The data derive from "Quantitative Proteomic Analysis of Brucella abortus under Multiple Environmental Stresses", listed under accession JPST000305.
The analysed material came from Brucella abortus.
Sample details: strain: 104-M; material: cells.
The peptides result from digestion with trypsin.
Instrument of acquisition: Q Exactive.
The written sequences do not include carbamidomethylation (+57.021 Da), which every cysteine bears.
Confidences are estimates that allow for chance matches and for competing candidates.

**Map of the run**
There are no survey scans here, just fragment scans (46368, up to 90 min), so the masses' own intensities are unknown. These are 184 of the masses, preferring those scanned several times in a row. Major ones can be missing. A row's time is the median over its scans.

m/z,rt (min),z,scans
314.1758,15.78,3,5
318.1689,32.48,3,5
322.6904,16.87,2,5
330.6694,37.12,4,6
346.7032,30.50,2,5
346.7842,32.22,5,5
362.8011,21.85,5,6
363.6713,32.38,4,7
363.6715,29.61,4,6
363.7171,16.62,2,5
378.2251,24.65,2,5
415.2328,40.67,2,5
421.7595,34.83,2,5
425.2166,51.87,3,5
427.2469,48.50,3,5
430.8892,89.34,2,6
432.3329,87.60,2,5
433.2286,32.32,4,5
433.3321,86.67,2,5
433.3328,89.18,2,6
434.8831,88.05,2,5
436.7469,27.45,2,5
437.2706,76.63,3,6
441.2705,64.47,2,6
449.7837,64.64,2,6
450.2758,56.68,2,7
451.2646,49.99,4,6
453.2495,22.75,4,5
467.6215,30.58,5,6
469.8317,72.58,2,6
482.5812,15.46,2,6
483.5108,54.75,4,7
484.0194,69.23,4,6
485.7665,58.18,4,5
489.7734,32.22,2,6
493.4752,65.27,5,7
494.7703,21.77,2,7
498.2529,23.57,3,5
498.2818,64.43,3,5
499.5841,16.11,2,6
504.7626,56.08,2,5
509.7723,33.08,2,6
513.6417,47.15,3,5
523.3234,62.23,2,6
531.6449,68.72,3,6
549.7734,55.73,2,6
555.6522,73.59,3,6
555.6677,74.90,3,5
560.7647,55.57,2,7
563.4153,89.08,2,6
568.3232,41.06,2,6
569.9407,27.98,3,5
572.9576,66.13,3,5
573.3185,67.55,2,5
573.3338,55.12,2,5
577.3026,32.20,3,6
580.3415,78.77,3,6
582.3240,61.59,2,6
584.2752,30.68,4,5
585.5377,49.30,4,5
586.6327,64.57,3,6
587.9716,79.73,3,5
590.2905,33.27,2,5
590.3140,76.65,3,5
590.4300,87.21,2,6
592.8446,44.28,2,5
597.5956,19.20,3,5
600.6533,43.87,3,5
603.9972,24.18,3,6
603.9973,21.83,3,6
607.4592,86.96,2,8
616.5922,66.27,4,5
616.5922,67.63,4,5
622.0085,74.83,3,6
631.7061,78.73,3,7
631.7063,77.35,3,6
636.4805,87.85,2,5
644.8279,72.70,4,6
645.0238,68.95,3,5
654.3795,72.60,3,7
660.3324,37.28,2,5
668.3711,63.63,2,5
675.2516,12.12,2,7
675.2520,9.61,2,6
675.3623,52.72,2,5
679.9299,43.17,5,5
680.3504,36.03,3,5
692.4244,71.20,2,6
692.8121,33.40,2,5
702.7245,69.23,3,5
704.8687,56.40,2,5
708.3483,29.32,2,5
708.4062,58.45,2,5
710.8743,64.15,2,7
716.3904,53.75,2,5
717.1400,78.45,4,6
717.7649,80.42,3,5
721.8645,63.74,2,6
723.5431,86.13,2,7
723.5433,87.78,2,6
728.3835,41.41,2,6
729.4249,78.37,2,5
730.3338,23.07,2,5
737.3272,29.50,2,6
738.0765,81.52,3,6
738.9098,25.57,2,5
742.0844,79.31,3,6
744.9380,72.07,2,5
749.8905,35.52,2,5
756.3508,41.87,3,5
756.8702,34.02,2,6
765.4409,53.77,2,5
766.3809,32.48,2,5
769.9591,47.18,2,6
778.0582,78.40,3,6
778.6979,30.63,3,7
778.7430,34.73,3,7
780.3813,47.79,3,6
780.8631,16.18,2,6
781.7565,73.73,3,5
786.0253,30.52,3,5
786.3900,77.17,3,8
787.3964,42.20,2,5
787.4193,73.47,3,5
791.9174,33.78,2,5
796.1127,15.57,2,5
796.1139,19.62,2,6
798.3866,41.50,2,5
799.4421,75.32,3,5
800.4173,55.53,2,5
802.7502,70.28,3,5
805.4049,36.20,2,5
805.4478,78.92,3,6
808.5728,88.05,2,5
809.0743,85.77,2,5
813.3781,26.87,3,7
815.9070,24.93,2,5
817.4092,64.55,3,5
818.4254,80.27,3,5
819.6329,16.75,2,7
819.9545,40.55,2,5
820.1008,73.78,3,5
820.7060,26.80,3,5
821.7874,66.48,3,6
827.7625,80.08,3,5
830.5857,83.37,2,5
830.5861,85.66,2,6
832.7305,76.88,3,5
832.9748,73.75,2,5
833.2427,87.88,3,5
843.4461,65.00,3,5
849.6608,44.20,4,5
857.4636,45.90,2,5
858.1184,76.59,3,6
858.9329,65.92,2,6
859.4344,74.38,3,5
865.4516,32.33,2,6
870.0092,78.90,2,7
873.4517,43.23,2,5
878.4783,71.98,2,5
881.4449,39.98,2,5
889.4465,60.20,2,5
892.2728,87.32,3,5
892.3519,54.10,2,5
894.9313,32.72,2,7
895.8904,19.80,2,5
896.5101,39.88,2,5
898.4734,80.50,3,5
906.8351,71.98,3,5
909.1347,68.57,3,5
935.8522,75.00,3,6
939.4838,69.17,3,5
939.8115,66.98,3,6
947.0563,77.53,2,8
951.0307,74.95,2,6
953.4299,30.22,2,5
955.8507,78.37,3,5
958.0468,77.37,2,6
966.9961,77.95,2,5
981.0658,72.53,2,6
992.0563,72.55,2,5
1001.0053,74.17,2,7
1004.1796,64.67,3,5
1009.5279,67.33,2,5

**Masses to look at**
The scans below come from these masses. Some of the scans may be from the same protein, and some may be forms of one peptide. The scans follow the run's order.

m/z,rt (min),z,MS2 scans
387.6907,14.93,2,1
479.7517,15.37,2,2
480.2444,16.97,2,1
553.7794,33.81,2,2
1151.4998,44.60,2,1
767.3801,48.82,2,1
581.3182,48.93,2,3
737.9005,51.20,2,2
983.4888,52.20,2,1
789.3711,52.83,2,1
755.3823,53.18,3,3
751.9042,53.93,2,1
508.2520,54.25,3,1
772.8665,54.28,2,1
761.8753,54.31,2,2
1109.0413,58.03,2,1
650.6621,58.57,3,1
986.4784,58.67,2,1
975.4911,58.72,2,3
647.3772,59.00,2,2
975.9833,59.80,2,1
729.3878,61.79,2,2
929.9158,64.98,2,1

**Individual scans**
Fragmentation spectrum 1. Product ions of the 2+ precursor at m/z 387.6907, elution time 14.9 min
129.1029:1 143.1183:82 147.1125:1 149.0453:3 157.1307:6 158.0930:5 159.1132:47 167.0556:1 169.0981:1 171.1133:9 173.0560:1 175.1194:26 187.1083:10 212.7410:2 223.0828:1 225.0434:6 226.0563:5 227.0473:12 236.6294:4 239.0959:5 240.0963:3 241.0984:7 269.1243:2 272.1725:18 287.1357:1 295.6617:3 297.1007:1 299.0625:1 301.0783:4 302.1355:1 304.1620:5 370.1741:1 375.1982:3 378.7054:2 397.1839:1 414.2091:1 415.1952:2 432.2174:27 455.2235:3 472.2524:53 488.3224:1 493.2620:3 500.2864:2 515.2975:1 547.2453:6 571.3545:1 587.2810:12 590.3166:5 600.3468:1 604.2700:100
Shortlist:
* GIGDQER: 0.99
Protein: Conserved domain protein (BruAb2_0638, Q577Y5)
Peak labels:
129.1029 1 none
143.1183 82 a2
147.1125 1 none
149.0453 3 none
157.1307 6 none
158.0930 5 y1-NH3
159.1132 47 none
167.0556 1 none
169.0981 1 none
171.1133 9 b2
173.0560 1 int. GD
175.1194 26 y1
187.1083 10 none
212.7410 2 none
223.0828 1 none
225.0434 6 none
226.0563 5 none
227.0473 12 none
236.6294 4 none
239.0959 5 none
240.0963 3 none
241.0984 7 none
269.1243 2 none
272.1725 18 none
287.1357 1 y2-NH3
295.6617 3 none
297.1007 1 none
299.0625 1 none
301.0783 4 none
302.1355 1 none
304.1620 5 y2
370.1741 1 none
375.1982 3 none
378.7054 2 none
397.1839 1 none
414.2091 1 y3-H2O
415.1952 2 y3-NH3
432.2174 27 y3
455.2235 3 none
472.2524 53 none
488.3224 1 none
493.2620 3 none
500.2864 2 none
515.2975 1 none
547.2453 6 y4
571.3545 1 none
587.2810 12 none
590.3166 5 none
600.3468 1 none
604.2700 100 y5

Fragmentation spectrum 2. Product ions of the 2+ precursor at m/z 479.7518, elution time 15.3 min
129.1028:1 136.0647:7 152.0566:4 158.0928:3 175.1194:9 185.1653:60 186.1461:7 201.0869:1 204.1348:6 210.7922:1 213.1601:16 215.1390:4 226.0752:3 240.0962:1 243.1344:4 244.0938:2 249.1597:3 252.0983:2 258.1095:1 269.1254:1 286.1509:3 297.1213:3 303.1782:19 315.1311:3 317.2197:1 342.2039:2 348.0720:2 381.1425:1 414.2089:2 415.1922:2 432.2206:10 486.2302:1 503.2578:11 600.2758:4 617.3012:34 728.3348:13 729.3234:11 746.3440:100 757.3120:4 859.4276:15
Shortlist:
* VIENAEGAR: 0.99
Protein: Chaperone protein DnaK (dnaK, Q57AD7)
Peak labels:
129.1028 1 none
136.0647 7 none
152.0566 4 none
158.0928 3 y1-NH3
175.1194 9 y1
185.1653 60 a2
186.1461 7 none
201.0869 1 int. AE
204.1348 6 none
210.7922 1 none
213.1601 16 b2
215.1390 4 int. IE-CO
226.0752 3 none
240.0962 1 int. AEG-H2O
243.1344 4 int. IE
244.0938 2 int. EN
249.1597 3 none
252.0983 2 none
258.1095 1 int. AEG
269.1254 1 none
286.1509 3 y3-NH3
297.1213 3 int. ENA-H2O
303.1782 19 y3
315.1311 3 int. ENA
317.2197 1 none
342.2039 2 b3
348.0720 2 none
381.1425 1 none
414.2089 2 y4-H2O
415.1922 2 y4-NH3
432.2206 10 y4
486.2302 1 y5-NH3
503.2578 11 y5
600.2758 4 y6-NH3
617.3012 34 y6
728.3348 13 y7-H2O
729.3234 11 y7-NH3
746.3440 100 y7
757.3120 4 none
859.4276 15 y8

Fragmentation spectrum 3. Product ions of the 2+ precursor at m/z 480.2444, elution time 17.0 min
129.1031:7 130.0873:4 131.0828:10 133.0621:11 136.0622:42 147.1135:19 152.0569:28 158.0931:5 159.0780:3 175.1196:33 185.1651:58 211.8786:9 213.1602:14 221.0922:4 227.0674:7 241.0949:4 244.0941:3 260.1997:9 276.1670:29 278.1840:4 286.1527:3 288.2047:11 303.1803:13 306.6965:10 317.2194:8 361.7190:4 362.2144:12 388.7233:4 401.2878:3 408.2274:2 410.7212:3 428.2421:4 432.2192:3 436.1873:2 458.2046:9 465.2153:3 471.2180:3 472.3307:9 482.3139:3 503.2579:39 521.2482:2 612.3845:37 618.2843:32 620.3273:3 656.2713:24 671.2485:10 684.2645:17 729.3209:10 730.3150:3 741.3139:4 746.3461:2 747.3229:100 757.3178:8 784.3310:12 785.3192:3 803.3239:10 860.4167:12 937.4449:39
Compared with scan 2, this peptide measures about 0.99 Da heavier. Recurring here: scan 2's b2, y1, y3, y4 and y5. Shifted by that mass: that scan's y6 to 618.2843, y7 to 747.3229, y8 to 860.4167.
Shortlist:
* VIEN(+0.98)AEGAR: 0.99
Protein: Chaperone protein DnaK (dnaK, Q57AD7)
Peak labels:
129.1031 7 none
130.0873 4 none
131.0828 10 none
133.0621 11 none
136.0622 42 none
147.1135 19 none
152.0569 28 none
158.0931 5 y1-NH3
159.0780 3 none
175.1196 33 y1
185.1651 58 a2
211.8786 9 none
213.1602 14 b2
221.0922 4 none
227.0674 7 none
241.0949 4 none
244.0941 3 none
260.1997 9 none
276.1670 29 none
278.1840 4 none
286.1527 3 y3-NH3
288.2047 11 none
303.1803 13 y3
306.6965 10 none
317.2194 8 none
361.7190 4 none
362.2144 12 none
388.7233 4 none
401.2878 3 none
408.2274 2 none
410.7212 3 none
428.2421 4 none
432.2192 3 y4
436.1873 2 none
458.2046 9 none
465.2153 3 none
471.2180 3 none
472.3307 9 none
482.3139 3 none
503.2579 39 y5
521.2482 2 none
612.3845 37 none
618.2843 32 y6
620.3273 3 none
656.2713 24 none
671.2485 10 none
684.2645 17 none
729.3209 10 y7-H2O
730.3150 3 none
741.3139 4 none
746.3461 2 none
747.3229 100 y7
757.3178 8 none
784.3310 12 none
785.3192 3 none
803.3239 10 none
860.4167 12 y8
937.4449 39 none

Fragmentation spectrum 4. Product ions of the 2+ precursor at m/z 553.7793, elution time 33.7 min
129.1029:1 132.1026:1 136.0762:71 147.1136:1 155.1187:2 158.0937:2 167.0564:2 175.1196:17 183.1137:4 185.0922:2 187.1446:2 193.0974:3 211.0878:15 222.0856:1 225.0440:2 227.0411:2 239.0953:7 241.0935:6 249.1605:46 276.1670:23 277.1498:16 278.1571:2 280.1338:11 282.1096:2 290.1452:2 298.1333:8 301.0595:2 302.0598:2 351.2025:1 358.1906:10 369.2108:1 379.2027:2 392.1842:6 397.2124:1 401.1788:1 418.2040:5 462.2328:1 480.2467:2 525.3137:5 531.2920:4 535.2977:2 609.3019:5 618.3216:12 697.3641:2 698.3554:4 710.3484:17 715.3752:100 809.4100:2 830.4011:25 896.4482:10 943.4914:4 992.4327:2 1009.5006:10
Shortlist:
* YLDPSIQDR: 0.99
Protein: Conserved domain protein (BruAb2_0638, Q577Y5)
Peak labels:
129.1029 1 none
132.1026 1 none
136.0762 71 immonium Y
147.1136 1 none
155.1187 2 none
158.0937 2 y1-NH3
167.0564 2 none
175.1196 17 y1
183.1137 4 none
185.0922 2 int. PS
187.1446 2 none
193.0974 3 none
211.0878 15 none
222.0856 1 none
225.0440 2 none
227.0411 2 none
239.0953 7 none
241.0935 6 none
249.1605 46 a2
276.1670 23 none
277.1498 16 b2
278.1571 2 none
280.1338 11 none
282.1096 2 none
290.1452 2 y2
298.1333 8 none
301.0595 2 none
302.0598 2 none
351.2025 1 none
358.1906 10 y6²⁺
369.2108 1 none
379.2027 2 none
392.1842 6 b3
397.2124 1 none
401.1788 1 y3-NH3
418.2040 5 y3
462.2328 1 none
480.2467 2 none
525.3137 5 none
531.2920 4 y4
535.2977 2 none
609.3019 5 none
618.3216 12 y5
697.3641 2 y6-H2O
698.3554 4 y6-NH3
710.3484 17 none
715.3752 100 y6
809.4100 2 none
830.4011 25 y7
896.4482 10 none
943.4914 4 y8
992.4327 2 none
1009.5006 10 none

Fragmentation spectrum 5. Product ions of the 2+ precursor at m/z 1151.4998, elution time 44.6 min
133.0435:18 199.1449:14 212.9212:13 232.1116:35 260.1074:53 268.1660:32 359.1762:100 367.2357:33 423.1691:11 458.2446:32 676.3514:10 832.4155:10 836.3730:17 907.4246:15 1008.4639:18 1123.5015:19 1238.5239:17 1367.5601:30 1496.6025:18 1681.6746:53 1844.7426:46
Shortlist:
* VVCVYGQEEDDTACTADELK: 0.99
Protein: Conserved domain protein (BruAb2_0638, Q577Y5)
Peak labels:
133.0435 18 immonium C(cam)
199.1449 14 b2
212.9212 13 none
232.1116 35 int. VC-CO
260.1074 53 int. VC
268.1660 32 none
359.1762 100 b3
367.2357 33 none
423.1691 11 int. CVY
458.2446 32 b4
676.3514 10 y6
832.4155 10 none
836.3730 17 y7
907.4246 15 y8
1008.4639 18 y9
1123.5015 19 y10
1238.5239 17 y11
1367.5601 30 y12
1496.6025 18 y13
1681.6746 53 y15
1844.7426 46 y16

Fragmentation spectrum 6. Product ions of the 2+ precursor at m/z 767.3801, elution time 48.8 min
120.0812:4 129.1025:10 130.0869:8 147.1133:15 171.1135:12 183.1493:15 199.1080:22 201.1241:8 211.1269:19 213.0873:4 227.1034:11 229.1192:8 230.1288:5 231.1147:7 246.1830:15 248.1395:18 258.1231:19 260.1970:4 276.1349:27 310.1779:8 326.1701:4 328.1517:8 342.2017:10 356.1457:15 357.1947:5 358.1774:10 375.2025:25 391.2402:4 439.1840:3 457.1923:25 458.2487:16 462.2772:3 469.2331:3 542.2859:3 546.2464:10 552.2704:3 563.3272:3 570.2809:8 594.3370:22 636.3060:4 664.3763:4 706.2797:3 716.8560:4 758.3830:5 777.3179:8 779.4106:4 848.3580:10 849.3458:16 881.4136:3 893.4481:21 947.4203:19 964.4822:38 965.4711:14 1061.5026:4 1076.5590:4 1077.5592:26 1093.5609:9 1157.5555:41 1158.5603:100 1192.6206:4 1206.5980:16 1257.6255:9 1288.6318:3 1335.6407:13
Shortlist:
* TPEEIANDTTAMIK: 0.99
Protein: Conserved domain protein (BruAb2_0638, Q577Y5)
Peak labels:
120.0812 4 none
129.1025 10 y1-H2O
130.0869 8 y1-NH3
147.1133 15 y1
171.1135 12 a2
183.1493 15 none
199.1080 22 b2
201.1241 8 none
211.1269 19 none
213.0873 4 none
227.1034 11 none
229.1192 8 none
230.1288 5 none
231.1147 7 none
246.1830 15 none
248.1395 18 none
258.1231 19 none
260.1970 4 y2
276.1349 27 none
310.1779 8 none
326.1701 4 none
328.1517 8 b3
342.2017 10 none
356.1457 15 int. PEE
357.1947 5 none
358.1774 10 none
375.2025 25 none
391.2402 4 y3
439.1840 3 b4-H2O
457.1923 25 b4
458.2487 16 none
462.2772 3 y4
469.2331 3 int. PEEI
542.2859 3 a5
546.2464 10 none
552.2704 3 b5-H2O
563.3272 3 y5
570.2809 8 b5
594.3370 22 none
636.3060 4 none
664.3763 4 y6
706.2797 3 none
716.8560 4 y13²⁺
758.3830 5 precursor-H2O²⁺
777.3179 8 none
779.4106 4 y7
848.3580 10 none
849.3458 16 none
881.4136 3 none
893.4481 21 y8
947.4203 19 none
964.4822 38 y9
965.4711 14 none
1061.5026 4 none
1076.5590 4 none
1077.5592 26 y10
1093.5609 9 none
1157.5555 41 none
1158.5603 100 none
1192.6206 4 none
1206.5980 16 y11
1257.6255 9 none
1288.6318 3 none
1335.6407 13 y12
Likely co-fragmented peptide: QFVPIVAACPGCGR/2 at m/z 766.38, with 276.1349 (b2); 375.2025 (b3); 546.2464 (y5); 706.2797 (y6); 777.3179 (y7); 848.3580 (y8); 947.4203 (y9); 1157.5555 (y11)

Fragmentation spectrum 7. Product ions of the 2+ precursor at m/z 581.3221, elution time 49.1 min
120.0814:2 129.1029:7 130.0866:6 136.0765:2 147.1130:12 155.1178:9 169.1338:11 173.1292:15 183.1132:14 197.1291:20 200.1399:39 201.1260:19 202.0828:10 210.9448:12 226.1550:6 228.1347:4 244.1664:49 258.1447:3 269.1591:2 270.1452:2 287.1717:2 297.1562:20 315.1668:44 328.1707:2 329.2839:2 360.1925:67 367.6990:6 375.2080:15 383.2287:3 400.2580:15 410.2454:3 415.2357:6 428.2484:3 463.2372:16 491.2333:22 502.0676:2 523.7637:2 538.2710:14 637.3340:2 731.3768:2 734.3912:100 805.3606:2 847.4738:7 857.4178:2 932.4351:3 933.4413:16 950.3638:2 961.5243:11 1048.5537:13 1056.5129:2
Shortlist:
* LSNIPVYMPK: 0.99
Protein: Conserved domain protein (BruAb2_0638, Q577Y5)
Peak labels:
120.0814 2 none
129.1029 7 y1-H2O
130.0866 6 y1-NH3
136.0765 2 immonium Y
147.1130 12 y1
155.1178 9 none
169.1338 11 int. PV-CO
173.1292 15 a2
183.1132 14 b2-H2O
197.1291 20 int. PV
200.1399 39 int. NI-CO
201.1260 19 b2
202.0828 10 int. SN
210.9448 12 none
226.1550 6 y2-H2O
228.1347 4 int. NI
244.1664 49 y2
258.1447 3 none
269.1591 2 none
270.1452 2 none
287.1717 2 a3
297.1562 20 b3-H2O
315.1668 44 b3
328.1707 2 none
329.2839 2 none
360.1925 67 int. PVY
367.6990 6 y6²⁺
375.2080 15 y3
383.2287 3 none
400.2580 15 a4
410.2454 3 b4-H2O
415.2357 6 none
428.2484 3 b4
463.2372 16 none
491.2333 22 int. PVYM
502.0676 2 none
523.7637 2 none
538.2710 14 y4
637.3340 2 y5
731.3768 2 none
734.3912 100 y6
805.3606 2 none
847.4738 7 y7
857.4178 2 none
932.4351 3 none
933.4413 16 none
950.3638 2 none
961.5243 11 y8
1048.5537 13 y9
1056.5129 2 none

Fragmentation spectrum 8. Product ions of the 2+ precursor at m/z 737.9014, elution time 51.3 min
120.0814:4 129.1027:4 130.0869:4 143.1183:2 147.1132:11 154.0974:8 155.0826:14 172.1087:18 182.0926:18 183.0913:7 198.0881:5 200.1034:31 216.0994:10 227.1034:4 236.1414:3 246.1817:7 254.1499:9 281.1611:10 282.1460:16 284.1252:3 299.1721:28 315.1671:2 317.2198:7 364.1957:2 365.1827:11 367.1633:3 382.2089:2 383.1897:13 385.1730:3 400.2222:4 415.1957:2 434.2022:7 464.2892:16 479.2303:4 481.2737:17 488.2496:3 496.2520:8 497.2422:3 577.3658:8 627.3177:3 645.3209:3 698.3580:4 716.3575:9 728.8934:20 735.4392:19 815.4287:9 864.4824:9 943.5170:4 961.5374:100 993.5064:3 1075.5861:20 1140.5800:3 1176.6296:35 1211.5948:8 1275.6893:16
Shortlist:
* QAVTNPEGTLFAVK: 0.99
Protein: Chaperone protein DnaK (dnaK, Q57AD7)
Peak labels:
120.0814 4 immonium F
129.1027 4 y1-H2O
130.0869 4 y1-NH3
143.1183 2 none
147.1132 11 y1
154.0974 8 none
155.0826 14 none
172.1087 18 a2
182.0926 18 b2-H2O
183.0913 7 none
198.0881 5 int. TN-H2O
200.1034 31 b2
216.0994 10 int. TN
227.1034 4 int. PE
236.1414 3 none
246.1817 7 y2
254.1499 9 none
281.1611 10 b3-H2O
282.1460 16 b3-NH3
284.1252 3 int. PEG
299.1721 28 b3
315.1671 2 int. VTN
317.2198 7 y3
364.1957 2 none
365.1827 11 none
367.1633 3 none
382.2089 2 b4-H2O
383.1897 13 b4-NH3
385.1730 3 int. PEGT
400.2222 4 b4
415.1957 2 none
434.2022 7 none
464.2892 16 y4
479.2303 4 none
481.2737 17 y9²⁺
488.2496 3 none
496.2520 8 b5-H2O
497.2422 3 b5-NH3
577.3658 8 y5
627.3177 3 none
645.3209 3 int. PEGTLF
698.3580 4 none
716.3575 9 none
728.8934 20 precursor-H2O²⁺
735.4392 19 y7
815.4287 9 none
864.4824 9 y8
943.5170 4 y9-H2O
961.5374 100 y9
993.5064 3 b10-H2O
1075.5861 20 y10
1140.5800 3 b11-H2O
1176.6296 35 y11
1211.5948 8 b12-H2O
1275.6893 16 y12

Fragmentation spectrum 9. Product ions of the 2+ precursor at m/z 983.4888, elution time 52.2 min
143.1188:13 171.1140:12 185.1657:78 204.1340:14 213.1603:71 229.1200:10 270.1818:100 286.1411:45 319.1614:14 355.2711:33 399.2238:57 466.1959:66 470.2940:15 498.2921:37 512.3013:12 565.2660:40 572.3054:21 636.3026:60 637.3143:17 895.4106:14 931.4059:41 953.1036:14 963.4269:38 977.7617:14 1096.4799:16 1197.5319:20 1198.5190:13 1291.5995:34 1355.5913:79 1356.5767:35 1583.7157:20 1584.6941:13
Shortlist:
* VIGIDLGTTNSCVAVM(+15.99)DGK: 0.99
Protein: Chaperone protein DnaK (dnaK, Q57AD7)
Peak labels:
143.1188 13 int. IG-CO
171.1140 12 int. IG
185.1657 78 a2
204.1340 14 y2
213.1603 71 b2
229.1200 10 int. ID
270.1818 100 b3
286.1411 45 int. GID
319.1614 14 y3
355.2711 33 none
399.2238 57 int. IGID
466.1959 66 y4
470.2940 15 none
498.2921 37 b5
512.3013 12 none
565.2660 40 y5
572.3054 21 y6-CH4SO
636.3026 60 y6
637.3143 17 none
895.4106 14 y8
931.4059 41 none
953.1036 14 none
963.4269 38 none
977.7617 14 none
1096.4799 16 y10
1197.5319 20 y11
1198.5190 13 none
1291.5995 34 y13-CH4SO
1355.5913 79 y13
1356.5767 35 none
1583.7157 20 y15
1584.6941 13 none

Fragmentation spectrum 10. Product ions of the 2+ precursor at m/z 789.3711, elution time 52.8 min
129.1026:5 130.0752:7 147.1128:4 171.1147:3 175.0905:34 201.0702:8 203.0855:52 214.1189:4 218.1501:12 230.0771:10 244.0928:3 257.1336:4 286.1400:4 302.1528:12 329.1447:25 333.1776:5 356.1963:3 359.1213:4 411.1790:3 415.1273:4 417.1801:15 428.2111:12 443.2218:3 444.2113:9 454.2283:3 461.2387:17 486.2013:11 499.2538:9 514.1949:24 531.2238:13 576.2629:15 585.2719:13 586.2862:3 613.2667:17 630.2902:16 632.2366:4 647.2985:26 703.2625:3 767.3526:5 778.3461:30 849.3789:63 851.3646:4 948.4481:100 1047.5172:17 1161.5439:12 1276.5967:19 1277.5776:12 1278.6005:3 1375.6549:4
Shortlist:
* MAVDNVVAMADQDAK: 0.99
Protein: Conserved domain protein (BruAb2_0638, Q577Y5)
Peak labels:
129.1026 5 y1-H2O
130.0752 7 none
147.1128 4 y1
171.1147 3 int. AV
175.0905 34 a2
201.0702 8 none
203.0855 52 b2
214.1189 4 int. NV
218.1501 12 y2
230.0771 10 int. DN
244.0928 3 int. DQ
257.1336 4 none
286.1400 4 int. AVD
302.1528 12 b3
329.1447 25 int. VDN
333.1776 5 y3
356.1963 3 none
359.1213 4 int. DQD
411.1790 3 none
415.1273 4 none
417.1801 15 b4
428.2111 12 int. VDNV
443.2218 3 y4-H2O
444.2113 9 y4-NH3
454.2283 3 none
461.2387 17 y4
486.2013 11 none
499.2538 9 none
514.1949 24 b5-NH3
531.2238 13 b5
576.2629 15 y5
585.2719 13 none
586.2862 3 none
613.2667 17 b6-NH3
630.2902 16 b6
632.2366 4 none
647.2985 26 y6
703.2625 3 none
767.3526 5 none
778.3461 30 y7
849.3789 63 y8
851.3646 4 none
948.4481 100 y9
1047.5172 17 y10
1161.5439 12 none
1276.5967 19 y12
1277.5776 12 none
1278.6005 3 none
1375.6549 4 y13

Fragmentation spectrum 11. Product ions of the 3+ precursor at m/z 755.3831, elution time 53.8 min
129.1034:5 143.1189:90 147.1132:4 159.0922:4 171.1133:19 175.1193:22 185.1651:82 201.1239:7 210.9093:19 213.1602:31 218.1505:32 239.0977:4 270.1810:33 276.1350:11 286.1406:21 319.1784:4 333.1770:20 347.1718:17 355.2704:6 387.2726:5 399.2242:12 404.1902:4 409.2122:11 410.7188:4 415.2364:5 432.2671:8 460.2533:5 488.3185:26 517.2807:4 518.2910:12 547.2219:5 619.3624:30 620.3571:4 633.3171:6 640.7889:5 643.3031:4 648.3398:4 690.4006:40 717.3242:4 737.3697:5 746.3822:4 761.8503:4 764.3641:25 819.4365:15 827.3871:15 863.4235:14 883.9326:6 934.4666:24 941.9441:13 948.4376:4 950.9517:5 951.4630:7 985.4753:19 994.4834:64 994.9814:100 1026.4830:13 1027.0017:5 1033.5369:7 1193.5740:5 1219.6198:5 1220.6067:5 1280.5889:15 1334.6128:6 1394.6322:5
Against scan 9, the neutral mass is about 298.16 Da heavier. The peaks in common include that scan's b2 and b3. Moved by the same mass: scan 9's y4 to 764.3641 (y7 here), y5 to 863.4235 (y8 here), y6 to 934.4666 (y9 here), y8 to 1193.5740 (y11 here), y10 to 1394.6322 (y13 here).
Shortlist:
* VIGIDLGTTNSCVAVMDGKN(+0.98)AK: 0.99
Protein: Chaperone protein DnaK (dnaK, Q57AD7)
Peak labels:
129.1034 5 y1-H2O
143.1189 90 none
147.1132 4 y1
159.0922 4 none
171.1133 19 none
175.1193 22 none
185.1651 82 a2
201.1239 7 y2-NH3
210.9093 19 none
213.1602 31 b2
218.1505 32 y2
239.0977 4 none
270.1810 33 b3
276.1350 11 none
286.1406 21 int. GID
319.1784 4 none
333.1770 20 y3
347.1718 17 none
355.2704 6 none
387.2726 5 none
399.2242 12 int. IGID
404.1902 4 none
409.2122 11 none
410.7188 4 none
415.2364 5 none
432.2671 8 none
460.2533 5 none
488.3185 26 none
517.2807 4 y10²⁺
518.2910 12 y5
547.2219 5 none
619.3624 30 none
620.3571 4 none
633.3171 6 y6
640.7889 5 none
643.3031 4 none
648.3398 4 none
690.4006 40 none
717.3242 4 none
737.3697 5 none
746.3822 4 none
761.8503 4 none
764.3641 25 y7
819.4365 15 none
827.3871 15 y16²⁺
863.4235 14 y8
883.9326 6 y17²⁺
934.4666 24 y9
941.9441 13 none
948.4376 4 none
950.9517 5 none
951.4630 7 none
985.4753 19 none
994.4834 64 none
994.9814 100 none
1026.4830 13 y20²⁺
1027.0017 5 none
1033.5369 7 y10
1193.5740 5 y11
1219.6198 5 none
1220.6067 5 none
1280.5889 15 y12
1334.6128 6 none
1394.6322 5 y13

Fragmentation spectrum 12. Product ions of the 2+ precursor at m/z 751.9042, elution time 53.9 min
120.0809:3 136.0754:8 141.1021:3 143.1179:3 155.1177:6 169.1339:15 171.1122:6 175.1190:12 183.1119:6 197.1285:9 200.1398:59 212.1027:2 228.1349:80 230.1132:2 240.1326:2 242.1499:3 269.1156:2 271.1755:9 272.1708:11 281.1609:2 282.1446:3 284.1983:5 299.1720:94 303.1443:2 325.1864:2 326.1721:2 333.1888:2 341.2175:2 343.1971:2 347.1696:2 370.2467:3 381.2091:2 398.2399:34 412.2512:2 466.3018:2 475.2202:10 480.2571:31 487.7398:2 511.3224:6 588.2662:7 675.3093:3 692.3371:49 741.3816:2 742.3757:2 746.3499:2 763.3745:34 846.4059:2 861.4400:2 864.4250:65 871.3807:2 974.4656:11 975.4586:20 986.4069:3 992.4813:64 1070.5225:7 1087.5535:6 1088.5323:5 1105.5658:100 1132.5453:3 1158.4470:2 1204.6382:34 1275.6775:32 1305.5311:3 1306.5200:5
Shortlist:
* NIAVLQTAPDFSAR: 0.99
Protein: Conserved domain protein (BruAb2_0638, Q577Y5)
Peak labels:
120.0809 3 immonium F
136.0754 8 none
141.1021 3 none
143.1179 3 int. AV-CO
155.1177 6 none
169.1339 15 none
171.1122 6 int. AV
175.1190 12 y1
183.1119 6 none
197.1285 9 none
200.1398 59 a2
212.1027 2 int. QT-H2O
228.1349 80 b2
230.1132 2 int. QT
240.1326 2 none
242.1499 3 int. LQ
269.1156 2 none
271.1755 9 a3
272.1708 11 none
281.1609 2 b3-H2O
282.1446 3 b3-NH3
284.1983 5 int. IAV
299.1720 94 b3
303.1443 2 none
325.1864 2 int. LQT-H2O
326.1721 2 none
333.1888 2 y3
341.2175 2 int. VLQ
343.1971 2 int. LQT
347.1696 2 none
370.2467 3 a4
381.2091 2 none
398.2399 34 b4
412.2512 2 none
466.3018 2 none
475.2202 10 none
480.2571 31 y4
487.7398 2 y9-H2O²⁺
511.3224 6 b5
588.2662 7 none
675.3093 3 y6-NH3
692.3371 49 y6
741.3816 2 none
742.3757 2 none
746.3499 2 y7-NH3
763.3745 34 y7
846.4059 2 y8-H2O
861.4400 2 none
864.4250 65 y8
871.3807 2 none
974.4656 11 y9-H2O
975.4586 20 y9-NH3
986.4069 3 none
992.4813 64 y9
1070.5225 7 none
1087.5535 6 y10-H2O
1088.5323 5 y10-NH3
1105.5658 100 y10
1132.5453 3 none
1158.4470 2 none
1204.6382 34 y11
1275.6775 32 y12
1305.5311 3 none
1306.5200 5 none

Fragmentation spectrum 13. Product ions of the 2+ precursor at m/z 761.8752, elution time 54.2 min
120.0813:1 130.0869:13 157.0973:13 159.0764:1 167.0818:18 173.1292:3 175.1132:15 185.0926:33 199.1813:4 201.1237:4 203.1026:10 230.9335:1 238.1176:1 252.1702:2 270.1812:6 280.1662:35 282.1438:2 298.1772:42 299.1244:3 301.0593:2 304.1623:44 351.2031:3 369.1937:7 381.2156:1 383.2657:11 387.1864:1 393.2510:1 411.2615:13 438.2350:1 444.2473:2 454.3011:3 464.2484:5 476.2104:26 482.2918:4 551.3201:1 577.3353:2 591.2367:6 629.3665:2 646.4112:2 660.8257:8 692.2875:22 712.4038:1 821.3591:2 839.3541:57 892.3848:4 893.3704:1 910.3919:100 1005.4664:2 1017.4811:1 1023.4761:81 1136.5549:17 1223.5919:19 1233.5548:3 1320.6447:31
Shortlist:
* TTPSIIAFTDGDER: 0.99
Protein: Chaperone protein DnaK (dnaK, Q57AD7)
Peak labels:
120.0813 1 immonium F
130.0869 13 none
157.0973 13 none
159.0764 1 none
167.0818 18 none
173.1292 3 int. SI-CO
175.1132 15 none
185.0926 33 b2-H2O
199.1813 4 none
201.1237 4 int. SI
203.1026 10 b2
230.9335 1 none
238.1176 1 none
252.1702 2 none
270.1812 6 none
280.1662 35 int. PSI-H2O
282.1438 2 b3-H2O
298.1772 42 int. PSI
299.1244 3 none
301.0593 2 none
304.1623 44 y2
351.2031 3 none
369.1937 7 none
381.2156 1 none
383.2657 11 none
387.1864 1 b4
393.2510 1 none
411.2615 13 int. PSII
438.2350 1 none
444.2473 2 none
454.3011 3 none
464.2484 5 none
476.2104 26 y4
482.2918 4 none
551.3201 1 none
577.3353 2 none
591.2367 6 y5
629.3665 2 int. PSIIAF
646.4112 2 none
660.8257 8 y12²⁺
692.2875 22 y6
712.4038 1 none
821.3591 2 none
839.3541 57 y7
892.3848 4 y8-H2O
893.3704 1 y8-NH3
910.3919 100 y8
1005.4664 2 y9-H2O
1017.4811 1 none
1023.4761 81 y9
1136.5549 17 y10
1223.5919 19 y11
1233.5548 3 none
1320.6447 31 y12

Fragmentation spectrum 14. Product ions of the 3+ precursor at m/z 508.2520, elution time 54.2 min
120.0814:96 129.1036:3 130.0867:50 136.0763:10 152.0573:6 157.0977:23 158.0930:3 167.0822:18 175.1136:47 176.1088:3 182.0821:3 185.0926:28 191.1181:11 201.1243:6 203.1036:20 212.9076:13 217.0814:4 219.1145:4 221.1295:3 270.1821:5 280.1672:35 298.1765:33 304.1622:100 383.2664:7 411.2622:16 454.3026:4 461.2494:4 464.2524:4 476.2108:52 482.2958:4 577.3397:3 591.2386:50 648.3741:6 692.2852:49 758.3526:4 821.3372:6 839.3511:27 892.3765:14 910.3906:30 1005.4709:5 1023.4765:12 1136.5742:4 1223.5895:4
The same neutral mass as scan 13, at another charge and at about the same time. Recurring here: that scan's y2, y4, y5, y6, y7, y8, y9 and y11.
Shortlist:
* TTPSIIAFTDGDER: 0.99
Protein: Chaperone protein DnaK (dnaK, Q57AD7)
Peak labels:
120.0814 96 immonium F
129.1036 3 none
130.0867 50 none
136.0763 10 none
152.0573 6 none
157.0977 23 none
158.0930 3 y1-NH3
167.0822 18 none
175.1136 47 none
176.1088 3 none
182.0821 3 none
185.0926 28 b2-H2O
191.1181 11 int. AF-CO
201.1243 6 int. SI
203.1036 20 b2
212.9076 13 none
217.0814 4 int. TD
219.1145 4 int. AF
221.1295 3 none
270.1821 5 none
280.1672 35 int. PSI-H2O
298.1765 33 int. PSI
304.1622 100 y2
383.2664 7 none
411.2622 16 int. PSII
454.3026 4 none
461.2494 4 none
464.2524 4 none
476.2108 52 y4
482.2958 4 int. PSIIA
577.3397 3 none
591.2386 50 y5
648.3741 6 none
692.2852 49 y6
758.3526 4 none
821.3372 6 y7-H2O
839.3511 27 y7
892.3765 14 y8-H2O
910.3906 30 y8
1005.4709 5 y9-H2O
1023.4765 12 y9
1136.5742 4 none
1223.5895 4 y11

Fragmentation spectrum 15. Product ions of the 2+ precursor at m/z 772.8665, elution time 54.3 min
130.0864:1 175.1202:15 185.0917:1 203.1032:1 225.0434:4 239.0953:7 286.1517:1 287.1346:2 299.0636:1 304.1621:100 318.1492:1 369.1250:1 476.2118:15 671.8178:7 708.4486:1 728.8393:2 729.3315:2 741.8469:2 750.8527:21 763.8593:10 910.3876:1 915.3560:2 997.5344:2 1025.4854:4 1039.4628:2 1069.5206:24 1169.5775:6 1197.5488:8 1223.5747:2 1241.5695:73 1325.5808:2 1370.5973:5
Shortlist: unidentified

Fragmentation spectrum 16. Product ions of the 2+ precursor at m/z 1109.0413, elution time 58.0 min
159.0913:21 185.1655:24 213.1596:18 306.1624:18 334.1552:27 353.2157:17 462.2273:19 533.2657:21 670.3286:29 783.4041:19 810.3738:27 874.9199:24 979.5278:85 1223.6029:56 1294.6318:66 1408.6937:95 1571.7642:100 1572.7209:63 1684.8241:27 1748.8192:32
Shortlist:
* FWAQLYNADEPVIHASAER: 0.99
Protein: Conserved domain protein (BruAb2_0638, Q577Y5)
Peak labels:
159.0913 21 immonium W
185.1655 24 int. VI-CO
213.1596 18 int. VI
306.1624 18 a2
334.1552 27 b2
353.2157 17 none
462.2273 19 y4
533.2657 21 y5
670.3286 29 y6
783.4041 19 y7
810.3738 27 none
874.9199 24 none
979.5278 85 y9
1223.6029 56 y11
1294.6318 66 y12
1408.6937 95 y13
1571.7642 100 y14
1572.7209 63 none
1684.8241 27 b14
1748.8192 32 none

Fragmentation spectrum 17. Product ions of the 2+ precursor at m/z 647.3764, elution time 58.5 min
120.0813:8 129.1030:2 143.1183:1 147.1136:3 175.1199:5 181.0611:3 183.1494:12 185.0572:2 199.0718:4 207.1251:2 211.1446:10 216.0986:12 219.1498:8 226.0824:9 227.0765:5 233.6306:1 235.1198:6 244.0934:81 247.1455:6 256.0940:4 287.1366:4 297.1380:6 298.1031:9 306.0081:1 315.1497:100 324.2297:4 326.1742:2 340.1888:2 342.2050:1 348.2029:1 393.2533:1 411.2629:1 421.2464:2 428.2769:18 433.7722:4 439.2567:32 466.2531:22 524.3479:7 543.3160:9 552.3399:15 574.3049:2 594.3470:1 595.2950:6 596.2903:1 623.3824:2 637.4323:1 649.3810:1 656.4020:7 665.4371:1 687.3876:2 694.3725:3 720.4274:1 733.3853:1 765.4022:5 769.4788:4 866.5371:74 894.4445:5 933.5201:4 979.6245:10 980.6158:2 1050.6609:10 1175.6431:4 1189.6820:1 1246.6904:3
Shortlist:
* NEALPIIDLPAK: 0.99
Protein: Conserved domain protein (BruAb2_0638, Q577Y5)
Peak labels:
120.0813 8 none
129.1030 2 y1-H2O
143.1183 1 none
147.1136 3 y1
175.1199 5 none
181.0611 3 none
183.1494 12 int. LP-CO
185.0572 2 none
199.0718 4 none
207.1251 2 none
211.1446 10 int. LP
216.0986 12 a2
219.1498 8 none
226.0824 9 b2-H2O
227.0765 5 none
233.6306 1 none
235.1198 6 none
244.0934 81 b2
247.1455 6 none
256.0940 4 none
287.1366 4 a3
297.1380 6 none
298.1031 9 b3-NH3
306.0081 1 none
315.1497 100 none
324.2297 4 int. LPI
326.1742 2 int. DLP
340.1888 2 none
342.2050 1 int. IID
348.2029 1 none
393.2533 1 none
411.2629 1 y4-NH3
421.2464 2 none
428.2769 18 none
433.7722 4 y8²⁺
439.2567 32 int. PIID
466.2531 22 none
524.3479 7 none
543.3160 9 y5
552.3399 15 int. PIIDL
574.3049 2 none
594.3470 1 none
595.2950 6 none
596.2903 1 none
623.3824 2 none
637.4323 1 none
649.3810 1 none
656.4020 7 y6
665.4371 1 none
687.3876 2 none
694.3725 3 none
720.4274 1 none
733.3853 1 none
765.4022 5 none
769.4788 4 y7
866.5371 74 y8
894.4445 5 none
933.5201 4 none
979.6245 10 y9
980.6158 2 none
1050.6609 10 y10
1175.6431 4 none
1189.6820 1 none
1246.6904 3 none
Likely co-fragmented peptide: VFLPHPEILEAVEPGHR/3 at m/z 647.35, with 175.1199 (y1); 247.1455 (b2); 466.2531 (y4); 595.2950 (y5); 765.4022 (y7); 894.4445 (y8); 933.5201 (b8); 1175.6431 (b10); 1246.6904 (b11)

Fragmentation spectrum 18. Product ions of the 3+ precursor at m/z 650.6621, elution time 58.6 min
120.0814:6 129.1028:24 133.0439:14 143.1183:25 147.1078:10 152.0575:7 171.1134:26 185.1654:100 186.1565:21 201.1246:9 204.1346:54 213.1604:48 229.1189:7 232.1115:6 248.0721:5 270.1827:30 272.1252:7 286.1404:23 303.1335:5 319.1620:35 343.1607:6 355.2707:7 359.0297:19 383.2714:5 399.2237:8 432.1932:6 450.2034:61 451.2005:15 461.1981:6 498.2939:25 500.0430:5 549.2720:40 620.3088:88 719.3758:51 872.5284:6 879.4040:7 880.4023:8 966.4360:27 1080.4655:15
Relative to scan 9, the neutral mass is about 16.00 Da lighter. The peaks in common include scan 9's b2, b3, b5, y2 and y3. Moved by the same mass: that scan's y4 to 450.2034, y5 to 549.2720, y6 to 620.3088, y8 to 879.4040.
Shortlist:
* VIGIDLGTTNSCVAVMDGK: 0.99
Protein: Chaperone protein DnaK (dnaK, Q57AD7)
Peak labels:
120.0814 6 none
129.1028 24 y1-H2O
133.0439 14 immonium C(cam)
143.1183 25 int. IG-CO
147.1078 10 none
152.0575 7 none
171.1134 26 int. IG
185.1654 100 a2
186.1565 21 none
201.1246 9 int. ID-CO
204.1346 54 y2
213.1604 48 b2
229.1189 7 int. ID
232.1115 6 none
248.0721 5 int. SC
270.1827 30 b3
272.1252 7 none
286.1404 23 int. GID
303.1335 5 none
319.1620 35 y3
343.1607 6 none
355.2707 7 none
359.0297 19 none
383.2714 5 none
399.2237 8 int. IGID
432.1932 6 y4-H2O
450.2034 61 y4
451.2005 15 none
461.1981 6 none
498.2939 25 b5
500.0430 5 none
549.2720 40 y5
620.3088 88 y6
719.3758 51 y7
872.5284 6 none
879.4040 7 y8
880.4023 8 none
966.4360 27 y9
1080.4655 15 none

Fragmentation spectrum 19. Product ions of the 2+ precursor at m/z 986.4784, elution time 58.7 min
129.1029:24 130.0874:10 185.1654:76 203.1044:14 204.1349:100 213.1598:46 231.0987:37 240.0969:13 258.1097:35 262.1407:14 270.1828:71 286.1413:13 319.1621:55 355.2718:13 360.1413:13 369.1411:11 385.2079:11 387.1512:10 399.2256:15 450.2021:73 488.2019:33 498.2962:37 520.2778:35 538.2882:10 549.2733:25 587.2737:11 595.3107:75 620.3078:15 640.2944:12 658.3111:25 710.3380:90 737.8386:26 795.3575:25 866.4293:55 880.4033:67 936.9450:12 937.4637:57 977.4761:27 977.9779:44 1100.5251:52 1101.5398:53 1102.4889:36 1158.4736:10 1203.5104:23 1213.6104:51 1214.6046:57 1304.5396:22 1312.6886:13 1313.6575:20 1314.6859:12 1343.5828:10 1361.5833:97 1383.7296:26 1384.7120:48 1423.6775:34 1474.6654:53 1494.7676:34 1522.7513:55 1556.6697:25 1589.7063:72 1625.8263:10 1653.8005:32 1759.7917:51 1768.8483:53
Shortlist: unknown

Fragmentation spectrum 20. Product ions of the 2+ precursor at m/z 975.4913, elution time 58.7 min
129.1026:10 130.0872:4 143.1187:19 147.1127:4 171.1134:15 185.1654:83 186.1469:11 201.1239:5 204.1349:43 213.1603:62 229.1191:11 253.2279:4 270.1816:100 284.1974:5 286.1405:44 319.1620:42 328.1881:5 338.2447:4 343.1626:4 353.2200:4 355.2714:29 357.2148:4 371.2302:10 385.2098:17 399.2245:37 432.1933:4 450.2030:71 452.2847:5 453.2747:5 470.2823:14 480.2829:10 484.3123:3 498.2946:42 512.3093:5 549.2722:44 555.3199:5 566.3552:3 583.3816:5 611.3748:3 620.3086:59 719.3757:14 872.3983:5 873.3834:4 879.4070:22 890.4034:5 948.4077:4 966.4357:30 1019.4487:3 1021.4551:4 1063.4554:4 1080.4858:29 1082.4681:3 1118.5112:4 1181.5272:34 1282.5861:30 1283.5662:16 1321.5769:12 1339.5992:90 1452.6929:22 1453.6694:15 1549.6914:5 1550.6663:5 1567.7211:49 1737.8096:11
Same neutral mass as scan 18, at another charge and at about the same time. Shared peaks include that scan's y2, y3, y4, y5, y6, y7, y8 and y9.
Shortlist:
* VIGIDLGTTNSCVAVMDGK: 0.99
Protein: Chaperone protein DnaK (dnaK, Q57AD7)
Peak labels:
129.1026 10 y1-H2O
130.0872 4 y1-NH3
143.1187 19 int. IG-CO
147.1127 4 y1
171.1134 15 int. IG
185.1654 83 a2
186.1469 11 none
201.1239 5 int. ID-CO
204.1349 43 y2
213.1603 62 b2
229.1191 11 int. ID
253.2279 4 none
270.1816 100 b3
284.1974 5 int. IGI
286.1405 44 int. GID
319.1620 42 y3
328.1881 5 none
338.2447 4 none
343.1626 4 none
353.2200 4 none
355.2714 29 none
357.2148 4 none
371.2302 10 none
385.2098 17 none
399.2245 37 int. IGID
432.1933 4 y4-H2O
450.2030 71 y4
452.2847 5 none
453.2747 5 none
470.2823 14 none
480.2829 10 b5-H2O
484.3123 3 none
498.2946 42 b5
512.3093 5 none
549.2722 44 y5
555.3199 5 none
566.3552 3 none
583.3816 5 a6
611.3748 3 b6
620.3086 59 y6
719.3757 14 y7
872.3983 5 none
873.3834 4 none
879.4070 22 y8
890.4034 5 none
948.4077 4 none
966.4357 30 y9
1019.4487 3 none
1021.4551 4 none
1063.4554 4 y10-NH3
1080.4858 29 y10
1082.4681 3 none
1118.5112 4 none
1181.5272 34 y11
1282.5861 30 y12
1283.5662 16 none
1321.5769 12 y13-H2O
1339.5992 90 y13
1452.6929 22 y14
1453.6694 15 none
1549.6914 5 y15-H2O
1550.6663 5 y15-NH3
1567.7211 49 y15
1737.8096 11 y17

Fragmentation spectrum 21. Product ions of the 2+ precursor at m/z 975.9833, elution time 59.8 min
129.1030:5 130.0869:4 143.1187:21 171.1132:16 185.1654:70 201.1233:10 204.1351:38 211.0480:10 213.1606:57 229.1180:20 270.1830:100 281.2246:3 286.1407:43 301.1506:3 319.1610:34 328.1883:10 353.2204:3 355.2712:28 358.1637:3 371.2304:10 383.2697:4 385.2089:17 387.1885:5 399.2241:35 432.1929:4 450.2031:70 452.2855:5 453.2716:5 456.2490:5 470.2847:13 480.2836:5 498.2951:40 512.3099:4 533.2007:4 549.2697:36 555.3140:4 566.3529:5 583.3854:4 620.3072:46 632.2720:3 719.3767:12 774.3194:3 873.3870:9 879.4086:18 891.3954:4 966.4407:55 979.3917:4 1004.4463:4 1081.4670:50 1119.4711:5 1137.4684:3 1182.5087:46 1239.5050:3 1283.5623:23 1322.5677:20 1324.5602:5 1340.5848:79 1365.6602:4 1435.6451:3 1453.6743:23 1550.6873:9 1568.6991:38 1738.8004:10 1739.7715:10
Against scan 20, this peptide measures about 0.98 Da heavier. Shared peaks include scan 20's y2, y3, y4, y5, y6, y7, y8 and y9. Moved by the same mass: that scan's y10 to 1081.4670, y11 to 1182.5087, y12 to 1283.5623, y13 to 1340.5848, y14 to 1453.6743.
Shortlist:
* VIGIDLGTTN(+0.98)SCVAVMDGK: 0.99
Protein: Chaperone protein DnaK (dnaK, Q57AD7)
Peak labels:
129.1030 5 y1-H2O
130.0869 4 y1-NH3
143.1187 21 int. IG-CO
171.1132 16 int. IG
185.1654 70 a2
201.1233 10 int. ID-CO
204.1351 38 y2
211.0480 10 none
213.1606 57 b2
229.1180 20 int. ID
270.1830 100 b3
281.2246 3 none
286.1407 43 int. GID
301.1506 3 y3-H2O
319.1610 34 y3
328.1883 10 none
353.2204 3 none
355.2712 28 a4
358.1637 3 none
371.2304 10 none
383.2697 4 b4
385.2089 17 none
387.1885 5 int. DLGT
399.2241 35 int. IGID
432.1929 4 y4-H2O
450.2031 70 y4
452.2855 5 none
453.2716 5 none
456.2490 5 none
470.2847 13 none
480.2836 5 b5-H2O
498.2951 40 b5
512.3099 4 none
533.2007 4 none
549.2697 36 y5
555.3140 4 none
566.3529 5 none
583.3854 4 none
620.3072 46 y6
632.2720 3 none
719.3767 12 y7
774.3194 3 none
873.3870 9 none
879.4086 18 y8
891.3954 4 none
966.4407 55 y9
979.3917 4 none
1004.4463 4 none
1081.4670 50 y10
1119.4711 5 none
1137.4684 3 none
1182.5087 46 y11
1239.5050 3 none
1283.5623 23 y12
1322.5677 20 y13-H2O
1324.5602 5 none
1340.5848 79 y13
1365.6602 4 none
1435.6451 3 y14-H2O
1453.6743 23 y14
1550.6873 9 y15-H2O
1568.6991 38 y15
1738.8004 10 y17
1739.7715 10 none

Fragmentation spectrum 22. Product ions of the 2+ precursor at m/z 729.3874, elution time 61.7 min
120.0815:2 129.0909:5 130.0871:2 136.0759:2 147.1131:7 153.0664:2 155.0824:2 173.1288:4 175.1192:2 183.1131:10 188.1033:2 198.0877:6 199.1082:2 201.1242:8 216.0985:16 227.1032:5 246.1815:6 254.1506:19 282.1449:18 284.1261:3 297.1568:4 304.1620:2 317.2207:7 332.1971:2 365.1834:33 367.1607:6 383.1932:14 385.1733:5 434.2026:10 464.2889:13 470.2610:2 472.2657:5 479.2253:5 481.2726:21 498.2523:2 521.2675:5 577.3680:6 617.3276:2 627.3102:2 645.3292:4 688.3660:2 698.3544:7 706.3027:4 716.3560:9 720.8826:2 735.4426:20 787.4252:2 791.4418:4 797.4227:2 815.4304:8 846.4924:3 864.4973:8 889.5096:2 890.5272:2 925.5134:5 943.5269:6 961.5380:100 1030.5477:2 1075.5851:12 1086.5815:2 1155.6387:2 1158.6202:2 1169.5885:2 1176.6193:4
Relative to scan 8, this peptide measures about 17.03 Da lighter. Shared peaks include scan 8's y3, y4, y5, y7, y9, y9²⁺, y10 and y11. Shifted by that mass: scan 8's b3 to 282.1449, b4 to 383.1932.
Shortlist:
* (-17.03)-QAVTNPEGTLFAVK: 0.99
Protein: Chaperone protein DnaK (dnaK, Q57AD7)
Peak labels:
120.0815 2 immonium F
129.0909 5 none
130.0871 2 y1-NH3
136.0759 2 none
147.1131 7 y1
153.0664 2 none
155.0824 2 a2
173.1288 4 int. VT-CO
175.1192 2 none
183.1131 10 int. VT-H2O
188.1033 2 int. TN-CO
198.0877 6 int. TN-H2O
199.1082 2 int. PE-CO
201.1242 8 int. VT
216.0985 16 int. TN
227.1032 5 int. PE
246.1815 6 y2
254.1506 19 a3
282.1449 18 b3
284.1261 3 int. PEG
297.1568 4 none
304.1620 2 none
317.2207 7 y3
332.1971 2 int. LFA
365.1834 33 b4-H2O
367.1607 6 none
383.1932 14 b4
385.1733 5 int. PEGT
434.2026 10 none
464.2889 13 y4
470.2610 2 none
472.2657 5 y9-H2O²⁺
479.2253 5 b5-H2O
481.2726 21 y9²⁺
498.2523 2 none
521.2675 5 none
577.3680 6 y5
617.3276 2 none
627.3102 2 none
645.3292 4 int. PEGTLF
688.3660 2 none
698.3544 7 none
706.3027 4 b7-NH3
716.3560 9 none
720.8826 2 precursor-NH3²⁺
735.4426 20 y7
787.4252 2 none
791.4418 4 none
797.4227 2 none
815.4304 8 none
846.4924 3 none
864.4973 8 none
889.5096 2 none
890.5272 2 none
925.5134 5 none
943.5269 6 y9-H2O
961.5380 100 y9
1030.5477 2 none
1075.5851 12 y10
1086.5815 2 none
1155.6387 2 none
1158.6202 2 y11-H2O
1169.5885 2 none
1176.6193 4 y11

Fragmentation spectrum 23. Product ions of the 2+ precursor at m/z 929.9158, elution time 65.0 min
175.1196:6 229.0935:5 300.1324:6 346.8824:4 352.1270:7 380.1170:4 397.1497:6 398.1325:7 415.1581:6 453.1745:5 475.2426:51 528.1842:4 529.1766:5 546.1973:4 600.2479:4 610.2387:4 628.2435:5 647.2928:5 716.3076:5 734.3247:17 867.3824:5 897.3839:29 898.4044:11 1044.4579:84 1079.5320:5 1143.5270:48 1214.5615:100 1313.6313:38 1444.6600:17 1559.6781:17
Shortlist:
* GGNADMVAVFYSGDGGWR: 0.99
Protein: Conserved domain protein (BruAb2_0638, Q577Y5)
Peak labels:
175.1196 6 y1
229.0935 5 b3
300.1324 6 b4
346.8824 4 none
352.1270 7 none
380.1170 4 none
397.1497 6 b5-H2O
398.1325 7 b5-NH3
415.1581 6 b5
453.1745 5 none
475.2426 51 y4
528.1842 4 b6-H2O
529.1766 5 b6-NH3
546.1973 4 b6
600.2479 4 none
610.2387 4 none
628.2435 5 b7-NH3
647.2928 5 y6
716.3076 5 b8
734.3247 17 y7
867.3824 5 none
897.3839 29 y8
898.4044 11 none
1044.4579 84 y9
1079.5320 5 none
1143.5270 48 y10
1214.5615 100 y11
1313.6313 38 y12
1444.6600 17 y13
1559.6781 17 none

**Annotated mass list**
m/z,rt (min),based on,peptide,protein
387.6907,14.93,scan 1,GIGDQER,Conserved domain protein (Q577Y5)
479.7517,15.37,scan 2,VIENAEGAR,dnaK
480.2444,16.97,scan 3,VIEN(+0.98)AEGAR,dnaK
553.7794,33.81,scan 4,YLDPSIQDR,Conserved domain protein (Q577Y5)
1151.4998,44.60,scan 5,VVCVYGQEEDDTACTADELK,Conserved domain protein (Q577Y5)
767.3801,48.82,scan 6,TPEEIANDTTAMIK,Conserved domain protein (Q577Y5)
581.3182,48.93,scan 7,LSNIPVYMPK,Conserved domain protein (Q577Y5)
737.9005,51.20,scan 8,QAVTNPEGTLFAVK,dnaK
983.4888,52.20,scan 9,VIGIDLGTTNSCVAVM(+15.99)DGK,dnaK
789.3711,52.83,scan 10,MAVDNVVAMADQDAK,Conserved domain protein (Q577Y5)
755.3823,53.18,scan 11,VIGIDLGTTNSCVAVMDGKN(+0.98)AK,dnaK
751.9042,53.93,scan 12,NIAVLQTAPDFSAR,Conserved domain protein (Q577Y5)
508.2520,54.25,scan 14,TTPSIIAFTDGDER,dnaK
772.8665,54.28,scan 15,unlabelled,-
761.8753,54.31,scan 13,TTPSIIAFTDGDER,dnaK
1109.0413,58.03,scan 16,FWAQLYNADEPVIHASAER,Conserved domain protein (Q577Y5)
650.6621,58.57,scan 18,VIGIDLGTTNSCVAVMDGK,dnaK
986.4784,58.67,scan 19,unlabelled,-
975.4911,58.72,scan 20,VIGIDLGTTNSCVAVMDGK,dnaK
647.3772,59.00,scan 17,NEALPIIDLPAK,Conserved domain protein (Q577Y5)
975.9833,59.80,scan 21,VIGIDLGTTN(+0.98)SCVAVMDGK,dnaK
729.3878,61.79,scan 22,(-17.03)-QAVTNPEGTLFAVK,dnaK
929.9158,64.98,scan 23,GGNADMVAVFYSGDGGWR,Conserved domain protein (Q577Y5)

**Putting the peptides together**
- Scans 1, 4, 5, 6, 7, 10, 12, 16, 17 and 23: 10 peptides of Conserved domain protein (BruAb2_0638, Q577Y5). These scans cover residues 33-61, 76-82, 228-241, 244-288, 319-332, 360-368 and 411-430 of its 470 residues.
- Scans 2, 3, 8, 9, 11, 13, 14, 18, 20, 21 and 22: 5 peptides of Chaperone protein DnaK (dnaK, Q57AD7). These scans cover residues 4-48 and 57-70 of its 637 residues.